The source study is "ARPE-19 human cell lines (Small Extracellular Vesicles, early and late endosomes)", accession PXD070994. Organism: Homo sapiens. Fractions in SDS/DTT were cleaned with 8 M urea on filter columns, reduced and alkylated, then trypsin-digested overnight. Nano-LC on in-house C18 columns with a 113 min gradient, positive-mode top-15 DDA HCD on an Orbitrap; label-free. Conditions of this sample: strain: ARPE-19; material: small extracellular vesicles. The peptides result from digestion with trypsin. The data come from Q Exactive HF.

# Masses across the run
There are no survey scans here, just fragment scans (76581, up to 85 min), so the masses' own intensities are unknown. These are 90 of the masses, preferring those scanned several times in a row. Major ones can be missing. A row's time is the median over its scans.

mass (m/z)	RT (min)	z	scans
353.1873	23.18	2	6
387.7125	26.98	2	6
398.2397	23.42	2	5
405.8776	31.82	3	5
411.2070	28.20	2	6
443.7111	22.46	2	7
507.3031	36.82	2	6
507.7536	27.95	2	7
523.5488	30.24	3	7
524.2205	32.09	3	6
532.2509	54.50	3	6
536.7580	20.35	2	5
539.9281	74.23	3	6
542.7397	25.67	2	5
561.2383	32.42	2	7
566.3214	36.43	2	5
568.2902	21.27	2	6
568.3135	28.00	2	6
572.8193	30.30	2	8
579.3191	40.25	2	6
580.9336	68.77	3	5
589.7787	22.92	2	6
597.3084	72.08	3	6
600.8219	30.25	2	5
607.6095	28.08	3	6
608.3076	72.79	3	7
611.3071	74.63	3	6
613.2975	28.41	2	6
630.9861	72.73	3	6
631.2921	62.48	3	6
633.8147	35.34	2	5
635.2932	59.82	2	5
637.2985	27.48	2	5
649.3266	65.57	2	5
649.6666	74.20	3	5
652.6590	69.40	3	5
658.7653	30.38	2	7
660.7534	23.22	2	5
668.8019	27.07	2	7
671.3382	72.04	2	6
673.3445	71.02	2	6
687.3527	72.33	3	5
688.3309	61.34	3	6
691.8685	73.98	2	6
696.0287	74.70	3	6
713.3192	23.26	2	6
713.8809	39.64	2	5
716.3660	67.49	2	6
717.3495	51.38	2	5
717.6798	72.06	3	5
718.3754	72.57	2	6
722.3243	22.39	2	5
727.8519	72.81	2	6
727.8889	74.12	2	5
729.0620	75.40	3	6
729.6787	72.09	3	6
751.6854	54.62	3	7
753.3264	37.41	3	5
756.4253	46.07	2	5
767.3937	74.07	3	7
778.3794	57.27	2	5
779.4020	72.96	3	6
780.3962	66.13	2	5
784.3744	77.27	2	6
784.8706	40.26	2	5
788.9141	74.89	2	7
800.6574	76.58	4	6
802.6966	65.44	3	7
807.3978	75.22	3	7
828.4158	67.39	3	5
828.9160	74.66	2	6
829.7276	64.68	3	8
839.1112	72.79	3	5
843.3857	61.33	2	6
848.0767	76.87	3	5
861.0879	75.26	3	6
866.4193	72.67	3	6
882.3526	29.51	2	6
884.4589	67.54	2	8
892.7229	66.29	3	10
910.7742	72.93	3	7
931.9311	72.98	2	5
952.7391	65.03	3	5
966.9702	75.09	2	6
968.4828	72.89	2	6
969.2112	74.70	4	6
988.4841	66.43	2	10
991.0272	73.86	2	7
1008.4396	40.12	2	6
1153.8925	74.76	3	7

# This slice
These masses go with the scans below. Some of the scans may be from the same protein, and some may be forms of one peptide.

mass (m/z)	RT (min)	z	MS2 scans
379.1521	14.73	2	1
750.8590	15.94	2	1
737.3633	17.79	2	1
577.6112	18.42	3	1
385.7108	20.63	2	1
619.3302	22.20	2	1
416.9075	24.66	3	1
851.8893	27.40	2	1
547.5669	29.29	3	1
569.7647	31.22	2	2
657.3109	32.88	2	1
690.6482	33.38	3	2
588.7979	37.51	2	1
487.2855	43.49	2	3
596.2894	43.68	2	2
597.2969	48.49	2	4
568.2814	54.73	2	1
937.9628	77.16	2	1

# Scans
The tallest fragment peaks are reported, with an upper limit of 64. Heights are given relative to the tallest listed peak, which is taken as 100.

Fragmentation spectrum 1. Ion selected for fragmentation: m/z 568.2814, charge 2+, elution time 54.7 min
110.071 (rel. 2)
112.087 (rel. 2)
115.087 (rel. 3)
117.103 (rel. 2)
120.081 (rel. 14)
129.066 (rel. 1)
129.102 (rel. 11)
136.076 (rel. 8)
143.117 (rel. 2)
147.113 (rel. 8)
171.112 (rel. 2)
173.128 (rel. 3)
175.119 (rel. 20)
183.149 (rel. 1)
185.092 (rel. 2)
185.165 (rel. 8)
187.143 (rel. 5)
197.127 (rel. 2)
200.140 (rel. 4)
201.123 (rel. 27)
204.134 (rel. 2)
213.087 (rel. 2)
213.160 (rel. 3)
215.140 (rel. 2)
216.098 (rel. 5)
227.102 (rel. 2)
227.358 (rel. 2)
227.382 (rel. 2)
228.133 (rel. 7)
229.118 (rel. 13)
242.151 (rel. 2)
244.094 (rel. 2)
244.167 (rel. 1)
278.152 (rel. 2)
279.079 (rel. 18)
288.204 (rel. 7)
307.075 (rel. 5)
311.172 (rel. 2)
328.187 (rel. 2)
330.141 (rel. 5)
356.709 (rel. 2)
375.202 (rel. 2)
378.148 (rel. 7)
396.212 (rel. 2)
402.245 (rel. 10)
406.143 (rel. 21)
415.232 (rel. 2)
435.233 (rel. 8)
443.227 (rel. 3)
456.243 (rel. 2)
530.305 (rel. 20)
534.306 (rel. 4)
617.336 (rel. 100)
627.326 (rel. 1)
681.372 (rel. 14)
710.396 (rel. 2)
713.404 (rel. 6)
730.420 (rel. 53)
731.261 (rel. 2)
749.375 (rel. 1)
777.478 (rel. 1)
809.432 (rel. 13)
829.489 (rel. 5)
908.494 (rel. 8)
Labelled peaks:
- 175.119: y1 +R
- 288.204: y2 +L
- 402.245: y3 +N
- 530.305: y4 +Q
- 617.336: y5 +S
- 730.420: y6 +L
- 829.489: y7 +V
- 307.075: b2 +C[Pyro-carbamidomethyl]Y
- 406.143: b3 +V
- 356.709: y6-H2O++
- 279.079: a2
- 378.148: a3
- 173.128: internal LS-CO
- 185.165: internal VL-CO
- 200.140: internal NL-CO
- 201.123: internal LS
- 213.160: internal VL
- 216.098: internal SQ
- 228.133: internal NL
- 330.141: internal SQN
- 443.227: internal LSQN
- 112.087: imm R-NH3
- 136.076: imm Y
Best match: C[Pyro-carbamidomethyl]YVLSQNLR
Certainty: likely

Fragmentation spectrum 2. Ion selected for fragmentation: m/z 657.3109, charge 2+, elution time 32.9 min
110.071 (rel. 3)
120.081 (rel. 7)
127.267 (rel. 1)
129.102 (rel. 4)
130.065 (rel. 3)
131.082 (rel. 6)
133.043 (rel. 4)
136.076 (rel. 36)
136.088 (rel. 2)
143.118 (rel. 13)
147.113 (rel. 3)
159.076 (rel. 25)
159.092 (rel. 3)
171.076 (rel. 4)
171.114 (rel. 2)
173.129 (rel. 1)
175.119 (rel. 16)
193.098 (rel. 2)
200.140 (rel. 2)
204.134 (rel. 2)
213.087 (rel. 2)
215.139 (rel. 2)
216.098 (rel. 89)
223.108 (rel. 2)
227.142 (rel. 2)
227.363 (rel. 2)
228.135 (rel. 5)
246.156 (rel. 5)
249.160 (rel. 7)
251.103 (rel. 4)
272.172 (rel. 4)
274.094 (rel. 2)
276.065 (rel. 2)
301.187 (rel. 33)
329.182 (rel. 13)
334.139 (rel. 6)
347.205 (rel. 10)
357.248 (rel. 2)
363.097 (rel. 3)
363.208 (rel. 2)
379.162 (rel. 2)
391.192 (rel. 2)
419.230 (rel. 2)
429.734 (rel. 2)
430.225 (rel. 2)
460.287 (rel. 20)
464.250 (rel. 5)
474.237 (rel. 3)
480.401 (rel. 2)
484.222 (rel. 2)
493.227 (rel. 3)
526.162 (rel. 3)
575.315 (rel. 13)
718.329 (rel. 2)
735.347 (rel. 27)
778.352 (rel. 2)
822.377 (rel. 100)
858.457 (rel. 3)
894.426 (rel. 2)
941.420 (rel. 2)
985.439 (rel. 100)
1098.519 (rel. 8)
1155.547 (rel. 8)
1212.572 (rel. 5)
Labelled peaks:
- 175.119: y1 +R
- 246.156: y2 +A
- 347.205: y3 +T
- 460.287: y4 +I
- 575.315: y5 +D
- 735.347: y6 +C[Carbamidomethyl]
- 822.377: y7 +S
- 985.439: y8 +Y
- 493.227: y8++
- 1098.519: y9 +L
- 1155.547: y10 +G
- 1212.572: y11 +G
- 159.076: b2 +TG
- 216.098: b3 +G
- 329.182: b4 +L
- 484.222: y8-H2O++
- 474.237: b5-H2O
- 131.082: a2
- 301.187: a4
- 143.118: internal GL-CO
- 171.114: internal GL
- 215.139: internal IT
- 223.108: internal YS-CO
- 228.135: internal GGL
- 251.103: internal YS
- 276.065: internal C[Carbamidomethyl]D
- 363.097: internal SC[Carbamidomethyl]D
- 526.162: internal YSC[Carbamidomethyl]D
- 133.043: imm C(cam)
- 136.076: imm Y
Best match: TGGLYSC[Carbamidomethyl]DITAR
Certainty: confident

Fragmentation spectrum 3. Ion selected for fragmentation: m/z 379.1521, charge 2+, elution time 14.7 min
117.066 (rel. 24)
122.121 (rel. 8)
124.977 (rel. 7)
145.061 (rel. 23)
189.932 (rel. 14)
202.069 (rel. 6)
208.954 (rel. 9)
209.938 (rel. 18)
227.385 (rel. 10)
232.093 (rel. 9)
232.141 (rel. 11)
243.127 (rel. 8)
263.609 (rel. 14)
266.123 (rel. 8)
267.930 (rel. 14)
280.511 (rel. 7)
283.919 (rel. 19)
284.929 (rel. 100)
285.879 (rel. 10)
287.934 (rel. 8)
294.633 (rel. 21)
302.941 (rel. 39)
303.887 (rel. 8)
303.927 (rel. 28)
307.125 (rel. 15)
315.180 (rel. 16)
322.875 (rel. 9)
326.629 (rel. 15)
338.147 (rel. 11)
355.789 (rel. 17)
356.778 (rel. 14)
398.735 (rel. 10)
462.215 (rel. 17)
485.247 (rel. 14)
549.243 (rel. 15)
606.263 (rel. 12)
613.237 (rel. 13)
Labelled peaks:
- 232.141: y2 +GR
- 263.609: y4++ +M[Oxidation]M[Oxidation]
- 613.237: y5 +S
- 307.125: y5++
- 145.061: b2 +SG
- 232.093: b3 +S
- 315.180: y3-CH4SO
- 462.215: y4-CH4SO
- 549.243: y5-CH4SO
- 606.263: y6-CH4SO
- 326.629: y6-H2O++
- 117.066: a2
Best match: SGSM[Oxidation]M[Oxidation]GR
Certainty: probable

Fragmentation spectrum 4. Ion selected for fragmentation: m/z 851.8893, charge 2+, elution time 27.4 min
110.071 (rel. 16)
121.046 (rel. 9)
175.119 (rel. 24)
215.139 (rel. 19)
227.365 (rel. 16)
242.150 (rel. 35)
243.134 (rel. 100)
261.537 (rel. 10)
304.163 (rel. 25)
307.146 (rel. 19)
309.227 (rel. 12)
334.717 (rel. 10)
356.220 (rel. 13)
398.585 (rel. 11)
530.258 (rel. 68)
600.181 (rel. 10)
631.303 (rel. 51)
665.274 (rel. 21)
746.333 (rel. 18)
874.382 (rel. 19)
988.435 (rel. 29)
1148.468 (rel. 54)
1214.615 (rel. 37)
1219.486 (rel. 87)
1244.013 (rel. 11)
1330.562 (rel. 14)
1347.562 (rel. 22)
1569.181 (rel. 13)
Labelled peaks:
- 175.119: y1 +R
- 304.163: y2 +E
- 530.258: y4 +PE
- 631.303: y5 +T
- 746.333: y6 +D
- 874.382: y7 +Q
- 988.435: y8 +N
- 1148.468: y9 +C[Carbamidomethyl]
- 1347.562: y11 +QA
- 243.134: b2 +IE
- 356.220: b3 +L
- 665.274: y11-H2O++
- 215.139: a2
- 242.150: internal LQ
Best match: IELQAC[Carbamidomethyl]NQDTPEER
Certainty: confident

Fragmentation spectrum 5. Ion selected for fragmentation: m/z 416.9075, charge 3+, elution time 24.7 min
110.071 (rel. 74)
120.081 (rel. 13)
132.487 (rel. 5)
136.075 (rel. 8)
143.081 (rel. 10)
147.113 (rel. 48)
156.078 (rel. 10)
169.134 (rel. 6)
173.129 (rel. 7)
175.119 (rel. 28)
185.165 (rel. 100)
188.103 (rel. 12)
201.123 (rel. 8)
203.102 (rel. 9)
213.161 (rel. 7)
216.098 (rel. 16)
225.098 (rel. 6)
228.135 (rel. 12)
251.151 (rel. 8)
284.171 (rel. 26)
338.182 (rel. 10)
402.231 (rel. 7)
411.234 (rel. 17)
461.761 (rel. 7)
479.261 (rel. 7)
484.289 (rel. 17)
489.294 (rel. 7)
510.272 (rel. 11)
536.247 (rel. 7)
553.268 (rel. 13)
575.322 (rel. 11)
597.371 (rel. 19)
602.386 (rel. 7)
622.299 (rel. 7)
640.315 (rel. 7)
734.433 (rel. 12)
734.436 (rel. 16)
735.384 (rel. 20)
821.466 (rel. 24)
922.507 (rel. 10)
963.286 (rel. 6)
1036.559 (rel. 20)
Labelled peaks:
- 147.113: y1 +K
- 284.171: y2 +H
- 484.289: y4 +SI
- 597.371: y5 +L
- 734.433: y6 +H
- 821.466: y7 +S
- 411.234: y7++
- 922.507: y8 +T
- 461.761: y8++
- 1036.559: y9 +N
- 575.322: y10++ +I
- 213.161: b2 +VI
- 402.231: y7-H2O++
- 510.272: y9-NH3++
- 185.165: a2
- 173.129: internal LS-CO
- 188.103: internal NT-CO
- 201.123: internal LS
- 216.098: internal NT
- 225.098: internal SH
- 228.135: internal IN
- 251.151: internal HL
- 338.182: internal SHL
- 110.071: imm H
Best match: VINTSHLSIHK
Certainty: confident

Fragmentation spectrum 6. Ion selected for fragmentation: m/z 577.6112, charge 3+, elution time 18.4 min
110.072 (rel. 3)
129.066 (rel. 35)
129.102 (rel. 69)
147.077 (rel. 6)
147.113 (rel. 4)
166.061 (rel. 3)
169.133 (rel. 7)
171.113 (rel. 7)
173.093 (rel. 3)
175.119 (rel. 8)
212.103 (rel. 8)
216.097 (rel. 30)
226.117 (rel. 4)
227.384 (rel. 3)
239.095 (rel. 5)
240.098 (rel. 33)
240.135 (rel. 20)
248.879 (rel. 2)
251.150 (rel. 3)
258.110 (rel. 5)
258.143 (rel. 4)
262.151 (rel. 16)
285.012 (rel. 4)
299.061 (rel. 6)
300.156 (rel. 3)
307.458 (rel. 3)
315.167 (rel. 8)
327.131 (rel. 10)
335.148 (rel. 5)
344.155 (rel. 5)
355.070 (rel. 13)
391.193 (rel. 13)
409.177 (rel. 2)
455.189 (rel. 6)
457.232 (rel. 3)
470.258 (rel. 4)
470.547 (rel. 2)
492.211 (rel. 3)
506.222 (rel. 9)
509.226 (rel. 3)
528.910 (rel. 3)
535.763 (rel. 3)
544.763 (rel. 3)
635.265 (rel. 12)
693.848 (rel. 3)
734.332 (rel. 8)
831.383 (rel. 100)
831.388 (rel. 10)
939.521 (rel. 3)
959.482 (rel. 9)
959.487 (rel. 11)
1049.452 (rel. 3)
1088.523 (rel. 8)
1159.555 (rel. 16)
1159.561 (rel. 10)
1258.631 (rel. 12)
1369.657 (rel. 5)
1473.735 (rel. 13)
Labelled peaks:
- 175.119: y1 +R
- 262.151: y2 +S
- 391.193: y3 +E
- 506.222: y4 +D
- 635.265: y5 +E
- 734.332: y6 +V
- 831.383: y7 +P
- 959.482: y8 +K
- 1088.523: y9 +E
- 544.763: y9++
- 1159.561: y10 +A
- 1258.631: y11 +V
- 693.848: y12++ +Q
- 258.110: b2 +EQ
- 535.763: y9-H2O++
- 1369.657: y12-NH3
- 240.098: b2-H2O
- 327.131: b3-H2O
- 455.189: b4-H2O
- 171.113: internal VA
- 216.097: internal QS
- 240.135: internal EK-H2O
- 258.143: internal EK
- 300.156: internal VAE
- 315.167: internal SQV
- 344.155: internal QSQ
Best match: EQSQVAEKPVEDESR
Certainty: confident

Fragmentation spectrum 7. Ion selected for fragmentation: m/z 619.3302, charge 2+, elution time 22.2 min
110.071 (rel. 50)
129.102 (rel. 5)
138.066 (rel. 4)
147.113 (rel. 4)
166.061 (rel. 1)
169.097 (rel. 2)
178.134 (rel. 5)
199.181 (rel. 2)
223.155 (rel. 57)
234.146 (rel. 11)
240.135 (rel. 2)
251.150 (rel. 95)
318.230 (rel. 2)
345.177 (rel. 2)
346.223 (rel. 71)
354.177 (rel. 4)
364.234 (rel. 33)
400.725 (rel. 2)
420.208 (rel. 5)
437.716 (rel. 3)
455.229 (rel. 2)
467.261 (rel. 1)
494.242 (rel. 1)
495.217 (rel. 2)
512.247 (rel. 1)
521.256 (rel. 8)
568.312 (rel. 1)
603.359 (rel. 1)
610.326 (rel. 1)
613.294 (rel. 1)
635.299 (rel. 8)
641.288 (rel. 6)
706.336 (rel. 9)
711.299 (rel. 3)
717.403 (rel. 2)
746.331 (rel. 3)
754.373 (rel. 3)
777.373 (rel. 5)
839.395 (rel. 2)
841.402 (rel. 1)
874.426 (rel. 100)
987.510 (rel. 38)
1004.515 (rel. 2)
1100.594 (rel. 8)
Labelled peaks:
- 147.113: y1 +K
- 234.146: y2 +S
- 420.208: y4 +GE
- 521.256: y5 +T
- 635.299: y6 +N
- 706.336: y7 +A
- 777.373: y8 +A
- 874.426: y9 +P
- 437.716: y9++
- 987.510: y10 +I
- 1100.594: y11 +L
- 251.150: b2 +HL
- 364.234: b3 +I
- 603.359: b6 +PAA
- 717.403: b7 +N
- 1004.515: b10 +TGE
- 129.102: y1-H2O
- 345.177: y3-H2O
- 346.223: b3-H2O
- 400.725: b8-H2O++
- 223.155: a2
- 610.326: parent-H2O++
- 169.097: internal PA
- 240.135: internal PAA
- 354.177: internal PAAN
- 512.247: internal PAANTG
- 110.071: imm H
Best match: HLIPAANTGESK
Certainty: confident

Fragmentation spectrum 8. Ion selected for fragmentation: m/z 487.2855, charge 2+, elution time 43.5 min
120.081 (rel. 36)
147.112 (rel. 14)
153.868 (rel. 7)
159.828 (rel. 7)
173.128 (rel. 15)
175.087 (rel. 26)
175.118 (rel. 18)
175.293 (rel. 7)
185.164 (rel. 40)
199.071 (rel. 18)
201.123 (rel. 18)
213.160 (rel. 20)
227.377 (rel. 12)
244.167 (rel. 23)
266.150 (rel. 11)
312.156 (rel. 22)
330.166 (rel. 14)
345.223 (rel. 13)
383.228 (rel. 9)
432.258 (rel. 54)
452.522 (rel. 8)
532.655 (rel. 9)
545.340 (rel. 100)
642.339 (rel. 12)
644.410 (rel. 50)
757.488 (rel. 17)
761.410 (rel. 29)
Labelled peaks:
- 175.118: y1 +R
- 345.223: y3 +GL
- 432.258: y4 +S
- 545.340: y5 +I
- 644.410: y6 +V
- 757.488: y7 +L
- 330.166: b3 +ESL
- 199.071: b2-H2O
- 312.156: b3-H2O
- 173.128: internal SL-CO
- 185.164: internal LV-CO
- 201.123: internal SL
- 213.160: internal LV
Best match: ESLVISGLR
Certainty: probable

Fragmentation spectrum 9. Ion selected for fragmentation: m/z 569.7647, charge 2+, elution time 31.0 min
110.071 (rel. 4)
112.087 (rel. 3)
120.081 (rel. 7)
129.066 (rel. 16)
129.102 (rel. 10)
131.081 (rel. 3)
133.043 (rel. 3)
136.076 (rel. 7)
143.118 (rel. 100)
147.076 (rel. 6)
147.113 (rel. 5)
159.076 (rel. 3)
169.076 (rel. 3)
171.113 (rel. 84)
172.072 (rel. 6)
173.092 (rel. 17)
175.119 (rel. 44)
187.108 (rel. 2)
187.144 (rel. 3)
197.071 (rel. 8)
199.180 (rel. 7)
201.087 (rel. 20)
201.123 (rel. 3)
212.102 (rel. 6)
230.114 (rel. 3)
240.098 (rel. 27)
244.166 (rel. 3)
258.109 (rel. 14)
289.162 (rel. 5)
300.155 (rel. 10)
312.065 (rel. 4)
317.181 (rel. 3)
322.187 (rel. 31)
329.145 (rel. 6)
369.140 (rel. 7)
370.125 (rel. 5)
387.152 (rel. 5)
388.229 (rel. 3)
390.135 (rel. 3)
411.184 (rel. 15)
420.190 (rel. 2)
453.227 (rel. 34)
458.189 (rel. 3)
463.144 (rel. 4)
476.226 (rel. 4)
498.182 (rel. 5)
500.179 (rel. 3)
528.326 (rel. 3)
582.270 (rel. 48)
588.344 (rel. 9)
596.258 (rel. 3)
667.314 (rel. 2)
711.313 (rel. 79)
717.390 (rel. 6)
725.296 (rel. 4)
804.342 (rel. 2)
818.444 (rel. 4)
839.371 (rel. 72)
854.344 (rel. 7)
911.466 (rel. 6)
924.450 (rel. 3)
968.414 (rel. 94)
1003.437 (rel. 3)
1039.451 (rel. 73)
Labelled peaks:
- 175.119: y1 +R
- 322.187: y2 +F
- 453.227: y3 +M
- 582.270: y4 +E
- 711.313: y5 +E
- 839.371: y6 +Q
- 420.190: y6++
- 968.414: y7 +E
- 1039.451: y8 +A
- 171.113: b2 +VA
- 300.155: b3 +E
- 411.184: b4-NH3
- 143.118: a2
- 173.092: internal AE-CO
- 201.087: internal AE
- 230.114: internal EQ-CO
- 240.098: internal EQ-H2O
- 258.109: internal EQ
- 329.145: internal AEQ
- 369.140: internal EQE-H2O
- 387.152: internal EQE
- 390.135: internal EEM
- 458.189: internal AEQE
- 112.087: imm R-NH3
- 120.081: imm F
Best match: VAEQEEMFR
Certainty: confident

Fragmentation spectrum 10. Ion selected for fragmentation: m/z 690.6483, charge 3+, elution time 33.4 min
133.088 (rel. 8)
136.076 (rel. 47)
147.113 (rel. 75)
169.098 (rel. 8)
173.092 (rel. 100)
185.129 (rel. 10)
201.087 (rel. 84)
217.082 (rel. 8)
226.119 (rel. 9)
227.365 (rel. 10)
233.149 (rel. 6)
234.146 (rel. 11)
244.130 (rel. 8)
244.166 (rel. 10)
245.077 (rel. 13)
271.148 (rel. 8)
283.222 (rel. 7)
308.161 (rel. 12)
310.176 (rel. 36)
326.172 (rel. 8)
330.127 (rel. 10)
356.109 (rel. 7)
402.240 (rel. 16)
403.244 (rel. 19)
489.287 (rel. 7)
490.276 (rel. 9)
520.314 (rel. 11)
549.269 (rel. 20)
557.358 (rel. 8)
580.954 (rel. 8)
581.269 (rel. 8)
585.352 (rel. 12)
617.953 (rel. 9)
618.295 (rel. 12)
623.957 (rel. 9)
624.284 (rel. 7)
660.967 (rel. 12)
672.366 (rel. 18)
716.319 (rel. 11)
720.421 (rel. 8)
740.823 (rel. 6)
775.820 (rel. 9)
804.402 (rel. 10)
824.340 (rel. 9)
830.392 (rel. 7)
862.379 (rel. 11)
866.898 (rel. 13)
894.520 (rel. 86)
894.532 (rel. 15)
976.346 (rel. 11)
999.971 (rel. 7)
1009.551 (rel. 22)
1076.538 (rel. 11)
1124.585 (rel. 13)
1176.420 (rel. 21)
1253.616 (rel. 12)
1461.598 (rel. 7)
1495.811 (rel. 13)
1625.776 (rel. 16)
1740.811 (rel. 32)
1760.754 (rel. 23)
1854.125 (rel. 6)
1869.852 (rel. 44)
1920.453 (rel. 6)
Labelled peaks:
- 147.113: y1 +K
- 310.176: y2 +Y
- 520.314: y4 +PL
- 894.520: y7 +FRA
- 1009.551: y8 +D
- 1124.585: y9 +D
- 1253.616: y10 +E
- 1625.776: y13 +EDK
- 1740.811: y14 +D
- 1869.852: y15 +E
- 623.957: y15+++
- 201.087: b2 +AE
- 330.127: b3 +E
- 1176.420: b10
- 775.820: b13++ +FRA
- 824.340: b14++ +P
- 1760.754: b15 +L
- 173.092: a2
- 169.098: internal AP
- 217.082: internal ED-CO
- 244.130: internal DK
- 245.077: internal ED
- 136.076: imm Y
Best match: AEEDEDKEDDFRAPLYK
Certainty: confident

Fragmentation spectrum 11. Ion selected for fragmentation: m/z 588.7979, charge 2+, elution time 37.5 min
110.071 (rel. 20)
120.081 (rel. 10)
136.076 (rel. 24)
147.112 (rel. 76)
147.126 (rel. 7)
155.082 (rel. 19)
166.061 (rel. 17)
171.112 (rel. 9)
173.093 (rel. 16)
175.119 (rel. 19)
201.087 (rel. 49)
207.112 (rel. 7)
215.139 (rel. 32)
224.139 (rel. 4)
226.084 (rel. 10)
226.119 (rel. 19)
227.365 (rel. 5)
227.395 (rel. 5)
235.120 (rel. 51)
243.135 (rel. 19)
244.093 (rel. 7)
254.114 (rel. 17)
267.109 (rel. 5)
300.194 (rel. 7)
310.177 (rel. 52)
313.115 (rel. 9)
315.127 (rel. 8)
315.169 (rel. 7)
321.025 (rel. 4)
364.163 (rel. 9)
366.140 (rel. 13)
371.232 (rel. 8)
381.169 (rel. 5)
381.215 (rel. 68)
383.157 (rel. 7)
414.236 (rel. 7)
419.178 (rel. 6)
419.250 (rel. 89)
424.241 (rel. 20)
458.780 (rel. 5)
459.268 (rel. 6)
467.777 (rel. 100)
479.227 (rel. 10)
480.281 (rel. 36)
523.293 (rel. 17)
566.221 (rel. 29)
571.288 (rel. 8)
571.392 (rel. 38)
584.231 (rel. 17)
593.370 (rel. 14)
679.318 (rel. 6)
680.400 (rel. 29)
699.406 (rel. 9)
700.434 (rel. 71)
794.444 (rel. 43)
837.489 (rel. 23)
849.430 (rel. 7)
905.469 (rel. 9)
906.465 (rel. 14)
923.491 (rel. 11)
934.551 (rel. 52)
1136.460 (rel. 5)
Labelled peaks:
- 147.112: y1 +K
- 310.177: y2 +Y
- 381.215: y3 +A
- 480.281: y4 +V
- 593.370: y5 +L
- 680.400: y6 +S
- 794.444: y7 +N
- 905.469: y8 +E[Dehydrated]
- 201.087: b2 +EA
- 383.157: b4 +AE[Dehydrated]
- 584.231: b6 +NS
- 254.114: b3-H2O
- 566.221: b6-H2O
- 679.318: b7-H2O
- 173.093: a2
- 300.194: internal SLV
- 313.115: internal E[Dehydrated]NS
- 315.169: internal NSL
- 371.232: internal SLVA
- 414.236: internal NSLV
- 136.076: imm Y
Best match: EAAE[Dehydrated]NSLVAYK
Certainty: possible
Other candidates: E[Dehydrated]AAENSLVAYK (unlikely)
These differ only in where the modification sits.

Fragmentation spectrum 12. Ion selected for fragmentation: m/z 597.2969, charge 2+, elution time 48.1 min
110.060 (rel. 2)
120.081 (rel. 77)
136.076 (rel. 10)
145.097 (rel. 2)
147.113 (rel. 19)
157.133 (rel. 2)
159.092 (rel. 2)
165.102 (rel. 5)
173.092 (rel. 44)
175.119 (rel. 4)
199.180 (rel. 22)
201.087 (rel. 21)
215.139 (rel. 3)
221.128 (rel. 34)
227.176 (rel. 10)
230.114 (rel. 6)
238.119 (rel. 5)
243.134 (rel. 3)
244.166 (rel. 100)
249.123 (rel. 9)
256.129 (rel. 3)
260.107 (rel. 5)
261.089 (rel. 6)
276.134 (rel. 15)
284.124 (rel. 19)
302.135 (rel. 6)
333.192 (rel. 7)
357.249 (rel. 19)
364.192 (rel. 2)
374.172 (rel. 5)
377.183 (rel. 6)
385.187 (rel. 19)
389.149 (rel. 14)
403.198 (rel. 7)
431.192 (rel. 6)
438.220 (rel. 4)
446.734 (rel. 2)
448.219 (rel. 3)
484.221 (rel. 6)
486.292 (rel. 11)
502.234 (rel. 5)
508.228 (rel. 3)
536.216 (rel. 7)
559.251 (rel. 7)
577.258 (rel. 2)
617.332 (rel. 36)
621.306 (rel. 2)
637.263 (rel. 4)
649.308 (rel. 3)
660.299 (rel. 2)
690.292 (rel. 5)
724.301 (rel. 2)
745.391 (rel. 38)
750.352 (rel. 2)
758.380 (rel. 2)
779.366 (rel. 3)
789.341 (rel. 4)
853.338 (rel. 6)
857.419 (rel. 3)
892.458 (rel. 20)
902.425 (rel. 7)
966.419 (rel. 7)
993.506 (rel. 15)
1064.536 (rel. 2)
Labelled peaks:
- 147.113: y1 +K
- 244.166: y2 +P
- 357.249: y3 +L
- 486.292: y4 +E
- 617.332: y5 +M
- 745.391: y6 +Q
- 892.458: y7 +F
- 446.734: y7++
- 993.506: y8 +T
- 1064.536: y9 +A
- 201.087: b2 +EA
- 302.135: b3 +T
- 577.258: b5 +FQ
- 364.192: y6-H2O++
- 438.220: y7-NH3++
- 284.124: b3-H2O
- 431.192: b4-H2O
- 559.251: b5-H2O
- 690.292: b6-H2O
- 173.092: a2
- 215.139: internal EL-CO
- 221.128: internal TF-CO
- 243.134: internal EL
- 249.123: internal TF
- 260.107: internal QM
- 261.089: internal ME
- 276.134: internal FQ
- 374.172: internal MEL
- 377.183: internal TFQ
- 389.149: internal QME
- 448.219: internal ATFQ
- 502.234: internal QMEL
- 536.216: internal FQME
- 120.081: imm F
Best match: EATFQMELPK
Certainty: confident

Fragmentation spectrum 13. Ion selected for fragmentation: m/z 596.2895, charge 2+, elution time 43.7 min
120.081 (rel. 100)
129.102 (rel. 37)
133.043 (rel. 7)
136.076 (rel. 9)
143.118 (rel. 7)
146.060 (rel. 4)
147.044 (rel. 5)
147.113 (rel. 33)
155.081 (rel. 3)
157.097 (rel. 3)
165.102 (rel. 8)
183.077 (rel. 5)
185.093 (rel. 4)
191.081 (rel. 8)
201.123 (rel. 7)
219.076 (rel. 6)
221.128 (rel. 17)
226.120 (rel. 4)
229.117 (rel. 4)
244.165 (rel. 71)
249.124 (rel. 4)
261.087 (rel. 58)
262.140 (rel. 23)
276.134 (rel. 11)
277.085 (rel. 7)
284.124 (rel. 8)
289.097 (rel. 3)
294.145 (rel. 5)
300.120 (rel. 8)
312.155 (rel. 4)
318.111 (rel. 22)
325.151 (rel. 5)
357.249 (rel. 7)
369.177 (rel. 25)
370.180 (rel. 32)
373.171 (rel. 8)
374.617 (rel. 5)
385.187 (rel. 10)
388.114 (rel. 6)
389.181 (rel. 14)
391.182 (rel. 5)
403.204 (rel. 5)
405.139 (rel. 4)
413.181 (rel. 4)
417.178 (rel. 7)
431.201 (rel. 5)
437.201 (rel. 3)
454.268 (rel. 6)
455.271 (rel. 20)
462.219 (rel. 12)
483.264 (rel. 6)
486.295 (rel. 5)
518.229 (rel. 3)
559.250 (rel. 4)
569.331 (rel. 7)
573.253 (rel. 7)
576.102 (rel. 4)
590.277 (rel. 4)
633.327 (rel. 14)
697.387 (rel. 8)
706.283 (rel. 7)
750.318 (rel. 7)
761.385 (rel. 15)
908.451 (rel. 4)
Compared with scan 12, this peptide measures about 2.01 Da lighter. Recurring here: that scan's y1, y2, y3 and y4.
Labelled peaks:
- 147.113: y1 +K
- 244.165: y2 +P
- 357.249: y3 +L
- 486.295: y4 +E
- 633.327: y5 +M[Oxidation]
- 761.385: y6 +Q
- 908.451: y7 +F
- 284.124: b3 +EAT[Dehydrated]
- 559.250: b5 +FQ
- 706.283: b6 +M[Oxidation]
- 129.102: y1-H2O
- 569.331: y5-CH4SO
- 697.387: y6-CH4SO
- 183.077: b2-H2O
- 413.181: b4-H2O
- 518.229: internal QM[Oxidation]EL
- 120.081: imm F
Best match: EAT[Dehydrated]FQM[Oxidation]ELPK
Certainty: possible
Other candidates: E[Dehydrated]ATFQM[Oxidation]ELPK (possible)
These differ only in where the modification sits.

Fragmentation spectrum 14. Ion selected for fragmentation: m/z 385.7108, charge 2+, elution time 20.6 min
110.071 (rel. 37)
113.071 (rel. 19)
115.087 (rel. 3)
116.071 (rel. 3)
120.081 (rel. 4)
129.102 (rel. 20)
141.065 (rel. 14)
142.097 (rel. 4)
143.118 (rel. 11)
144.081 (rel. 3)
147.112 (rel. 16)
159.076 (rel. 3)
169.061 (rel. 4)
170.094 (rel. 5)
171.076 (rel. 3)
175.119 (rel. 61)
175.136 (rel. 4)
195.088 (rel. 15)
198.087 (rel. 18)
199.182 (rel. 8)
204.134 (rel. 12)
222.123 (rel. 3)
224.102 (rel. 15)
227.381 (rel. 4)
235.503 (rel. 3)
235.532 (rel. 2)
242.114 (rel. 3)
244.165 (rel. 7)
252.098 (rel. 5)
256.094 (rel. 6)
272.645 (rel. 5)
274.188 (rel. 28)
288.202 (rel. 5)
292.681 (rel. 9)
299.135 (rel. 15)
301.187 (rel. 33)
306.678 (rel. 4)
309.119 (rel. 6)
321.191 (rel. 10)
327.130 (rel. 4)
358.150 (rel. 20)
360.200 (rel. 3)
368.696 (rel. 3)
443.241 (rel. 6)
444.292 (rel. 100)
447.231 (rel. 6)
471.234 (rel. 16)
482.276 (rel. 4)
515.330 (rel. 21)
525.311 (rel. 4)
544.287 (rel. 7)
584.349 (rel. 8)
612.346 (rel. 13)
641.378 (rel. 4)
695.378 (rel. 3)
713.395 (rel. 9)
Labelled peaks:
- 175.119: y1 +R
- 274.188: y2 +V
- 444.292: y4 +GL
- 515.330: y5 +A
- 713.395: y7 +E[Dehydrated]S
- 169.061: b2 +GE[Dehydrated]
- 256.094: b3 +S
- 327.130: b4 +A
- 584.349: y6-H2O
- 292.681: y6-H2O++
- 695.378: y7-H2O
- 309.119: b4-H2O
- 141.065: a2
- 299.135: a4
- 159.076: internal SA
Best match: GE[Dehydrated]SAGLVR
Certainty: possible
Other candidates: GES[Dehydrated]AGLVR (unlikely)
These differ only in where the modification sits.

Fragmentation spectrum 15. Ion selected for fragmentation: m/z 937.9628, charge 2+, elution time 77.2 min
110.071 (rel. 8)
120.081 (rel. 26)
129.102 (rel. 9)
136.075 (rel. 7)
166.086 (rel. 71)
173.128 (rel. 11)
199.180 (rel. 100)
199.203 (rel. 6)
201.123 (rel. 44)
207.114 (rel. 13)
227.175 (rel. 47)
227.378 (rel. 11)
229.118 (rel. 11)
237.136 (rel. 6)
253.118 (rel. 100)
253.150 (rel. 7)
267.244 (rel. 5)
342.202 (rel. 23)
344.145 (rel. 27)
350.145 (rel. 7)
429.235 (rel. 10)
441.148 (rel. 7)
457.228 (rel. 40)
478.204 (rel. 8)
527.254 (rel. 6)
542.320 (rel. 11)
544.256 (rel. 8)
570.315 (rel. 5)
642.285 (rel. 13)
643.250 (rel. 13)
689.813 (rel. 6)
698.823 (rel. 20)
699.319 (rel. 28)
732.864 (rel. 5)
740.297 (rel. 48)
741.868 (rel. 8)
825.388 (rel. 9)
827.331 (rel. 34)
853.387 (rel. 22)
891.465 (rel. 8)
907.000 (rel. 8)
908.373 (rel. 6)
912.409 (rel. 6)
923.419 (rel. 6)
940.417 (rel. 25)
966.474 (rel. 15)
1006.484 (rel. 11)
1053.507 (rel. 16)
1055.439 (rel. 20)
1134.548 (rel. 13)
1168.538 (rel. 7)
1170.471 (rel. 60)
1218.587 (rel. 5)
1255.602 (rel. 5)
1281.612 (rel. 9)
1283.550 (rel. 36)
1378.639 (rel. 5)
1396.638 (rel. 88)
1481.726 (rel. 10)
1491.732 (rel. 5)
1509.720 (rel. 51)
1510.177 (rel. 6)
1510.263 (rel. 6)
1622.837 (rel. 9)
Labelled peaks:
- 166.086: y1 +F
- 253.118: y2 +S
- 1218.587: y10
- 227.175: b2 +IL
- 342.202: b3 +D
- 457.228: b4 +D
- 570.315: b5 +L
- 891.465: b8 +SPH
- 1006.484: b9 +D
- 1134.548: b10 +Q
- 1281.612: b11 +F
- 1396.638: b12 +D
- 698.823: b12++
- 1509.720: b13 +L
- 1378.639: b12-H2O
- 689.813: b12-H2O++
- 199.180: a2
- 429.235: a4
- 542.320: a5
- 1481.726: a13
- 173.128: internal LS-CO
- 201.123: internal LS
- 229.118: internal LD
- 344.145: internal LDD
- 350.145: internal PHD
- 478.204: internal PHDQ
- 740.297: internal PHDQFD
- 110.071: imm H
- 120.081: imm F
- 699.319: b12++ isotope
Best match: ILDDLSPHDQFDLISF
Certainty: confident

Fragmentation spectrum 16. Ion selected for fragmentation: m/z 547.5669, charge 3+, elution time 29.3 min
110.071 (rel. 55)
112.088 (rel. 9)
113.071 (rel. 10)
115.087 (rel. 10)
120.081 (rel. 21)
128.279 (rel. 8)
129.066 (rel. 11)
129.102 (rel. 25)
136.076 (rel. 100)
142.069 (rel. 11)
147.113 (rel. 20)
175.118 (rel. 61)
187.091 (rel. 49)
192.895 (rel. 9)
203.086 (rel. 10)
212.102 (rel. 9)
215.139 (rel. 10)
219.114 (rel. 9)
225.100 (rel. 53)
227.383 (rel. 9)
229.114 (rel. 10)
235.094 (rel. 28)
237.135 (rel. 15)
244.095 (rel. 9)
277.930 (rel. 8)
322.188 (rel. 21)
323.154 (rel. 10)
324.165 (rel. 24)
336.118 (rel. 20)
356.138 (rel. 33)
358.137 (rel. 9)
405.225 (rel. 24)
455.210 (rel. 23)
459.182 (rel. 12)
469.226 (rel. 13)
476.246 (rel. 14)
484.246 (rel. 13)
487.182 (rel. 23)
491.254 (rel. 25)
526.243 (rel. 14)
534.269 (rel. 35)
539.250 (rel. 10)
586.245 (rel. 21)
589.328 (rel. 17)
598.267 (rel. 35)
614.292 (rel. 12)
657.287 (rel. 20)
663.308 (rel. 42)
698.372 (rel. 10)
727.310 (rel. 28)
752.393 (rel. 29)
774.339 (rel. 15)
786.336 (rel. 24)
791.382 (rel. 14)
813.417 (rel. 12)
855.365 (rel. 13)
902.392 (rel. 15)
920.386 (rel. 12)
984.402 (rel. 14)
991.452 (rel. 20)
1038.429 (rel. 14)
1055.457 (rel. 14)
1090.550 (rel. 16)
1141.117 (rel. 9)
Labelled peaks:
- 175.118: y1 +R
- 322.188: y2 +F
- 469.226: y3 +M[Oxidation]
- 598.267: y4 +E
- 727.310: y5 +E
- 855.365: y6 +Q
- 984.402: y7 +E
- 1055.457: y8 +A
- 487.182: b4
- 244.095: b4++
- 586.245: b5 +V
- 657.287: b6 +A
- 786.336: b7 +E
- 405.225: y3-CH4SO
- 534.269: y4-CH4SO
- 663.308: y5-CH4SO
- 991.452: y8-CH4SO
- 1038.429: y8-NH3
- 235.094: a2
- 324.165: internal SHV
- 356.138: internal MSH
- 455.210: internal MSHV
- 110.071: imm H
- 112.088: imm R-NH3
- 120.081: imm F
Best match: MMSHVAEQEEM[Oxidation]FR
Certainty: confident

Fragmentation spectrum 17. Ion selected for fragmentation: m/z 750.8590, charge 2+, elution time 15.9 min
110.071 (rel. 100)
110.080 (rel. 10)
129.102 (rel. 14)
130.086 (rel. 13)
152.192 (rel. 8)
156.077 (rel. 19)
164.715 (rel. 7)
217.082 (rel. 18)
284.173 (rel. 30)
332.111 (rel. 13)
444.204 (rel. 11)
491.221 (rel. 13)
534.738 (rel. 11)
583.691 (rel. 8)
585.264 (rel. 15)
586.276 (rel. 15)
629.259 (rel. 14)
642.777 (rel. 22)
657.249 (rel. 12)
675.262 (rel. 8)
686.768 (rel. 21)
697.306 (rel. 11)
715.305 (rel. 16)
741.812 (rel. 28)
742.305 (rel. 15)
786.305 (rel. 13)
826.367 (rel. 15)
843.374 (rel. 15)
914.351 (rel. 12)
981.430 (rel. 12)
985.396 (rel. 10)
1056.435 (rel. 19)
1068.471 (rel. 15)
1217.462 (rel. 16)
Labelled peaks: no ion series assigned
Best match: no confident match

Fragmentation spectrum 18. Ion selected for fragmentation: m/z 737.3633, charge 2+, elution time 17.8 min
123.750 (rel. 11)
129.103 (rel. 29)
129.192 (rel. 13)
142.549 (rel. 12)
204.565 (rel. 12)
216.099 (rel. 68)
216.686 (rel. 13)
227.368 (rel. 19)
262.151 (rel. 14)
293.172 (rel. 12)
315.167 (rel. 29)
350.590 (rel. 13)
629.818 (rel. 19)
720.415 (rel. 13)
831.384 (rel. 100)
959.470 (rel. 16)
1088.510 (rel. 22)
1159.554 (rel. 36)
Relative to scan 6, the neutral mass is about 257.10 Da lighter. Recurring here: scan 6's y2, y7, y8, y9 and y10.
Labelled peaks:
- 262.151: y2 +SR
- 831.384: y7
- 959.470: y8 +K
- 1088.510: y9 +E
- 1159.554: y10 +A
- 629.818: y11++ +V
- 216.099: b2 +SQ
- 315.167: b3 +V
Best match: SQVAEKPVEDESR
Certainty: confident

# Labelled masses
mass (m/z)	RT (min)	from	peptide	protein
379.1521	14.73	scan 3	SGSM[Oxidation]M[Oxidation]GR	ITIH4 of Bos taurus, a contaminant
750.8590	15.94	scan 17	unlabelled	-
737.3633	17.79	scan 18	SQVAEKPVEDESR	ITIH4 of Bos taurus, a contaminant
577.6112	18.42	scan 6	EQSQVAEKPVEDESR	ITIH4 of Bos taurus, a contaminant
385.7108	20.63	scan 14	GE[Dehydrated]SAGLVR (site uncertain)	ITIH4 of Bos taurus, a contaminant
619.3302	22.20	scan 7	HLIPAANTGESK	YWHAE
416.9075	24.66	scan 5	VINTSHLSIHK	CAPN5
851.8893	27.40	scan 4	IELQAC[Carbamidomethyl]NQDTPEER	INSR
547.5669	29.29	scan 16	MMSHVAEQEEM[Oxidation]FR	ITIH4 of Bos taurus, a contaminant
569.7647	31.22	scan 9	VAEQEEMFR	ITIH4 of Bos taurus, a contaminant
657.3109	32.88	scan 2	TGGLYSC[Carbamidomethyl]DITAR	ITGA6
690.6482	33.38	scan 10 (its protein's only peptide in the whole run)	AEEDEDKEDDFRAPLYK	ZDHHC5 (rests on one peptide)
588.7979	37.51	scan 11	EAAE[Dehydrated]NSLVAYK (uncertain)	YWHAE, if the peptide is right
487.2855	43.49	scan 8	ESLVISGLR	INSR
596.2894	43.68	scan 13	EAT[Dehydrated]FQM[Oxidation]ELPK (site uncertain)	ITIH4 of Bos taurus, a contaminant
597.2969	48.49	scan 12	EATFQMELPK	ITIH4 of Bos taurus, a contaminant
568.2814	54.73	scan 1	C[Pyro-carbamidomethyl]YVLSQNLR (uncertain)	ITGA6, if the peptide is right
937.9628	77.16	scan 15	ILDDLSPHDQFDLISF	ITIH4 of Bos taurus, a contaminant

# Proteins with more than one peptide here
- Scans 3, 6, 9, 12, 13, 14, 15, 16 and 18: 8 peptides of Inter-alpha-trypsin inhibitor heavy chain H4 (ITIH4, Q3T052, Bos taurus), a common contaminant. These scans cover residues 67-76, 113-120, 283-289, 301-316, 523-535 and 601-615 of its 916 residues.
- Scans 4 and 8: 2 peptides of Insulin receptor (INSR, P06213). These scans cover residues 805-813 and 820-833 of its 1382 residues.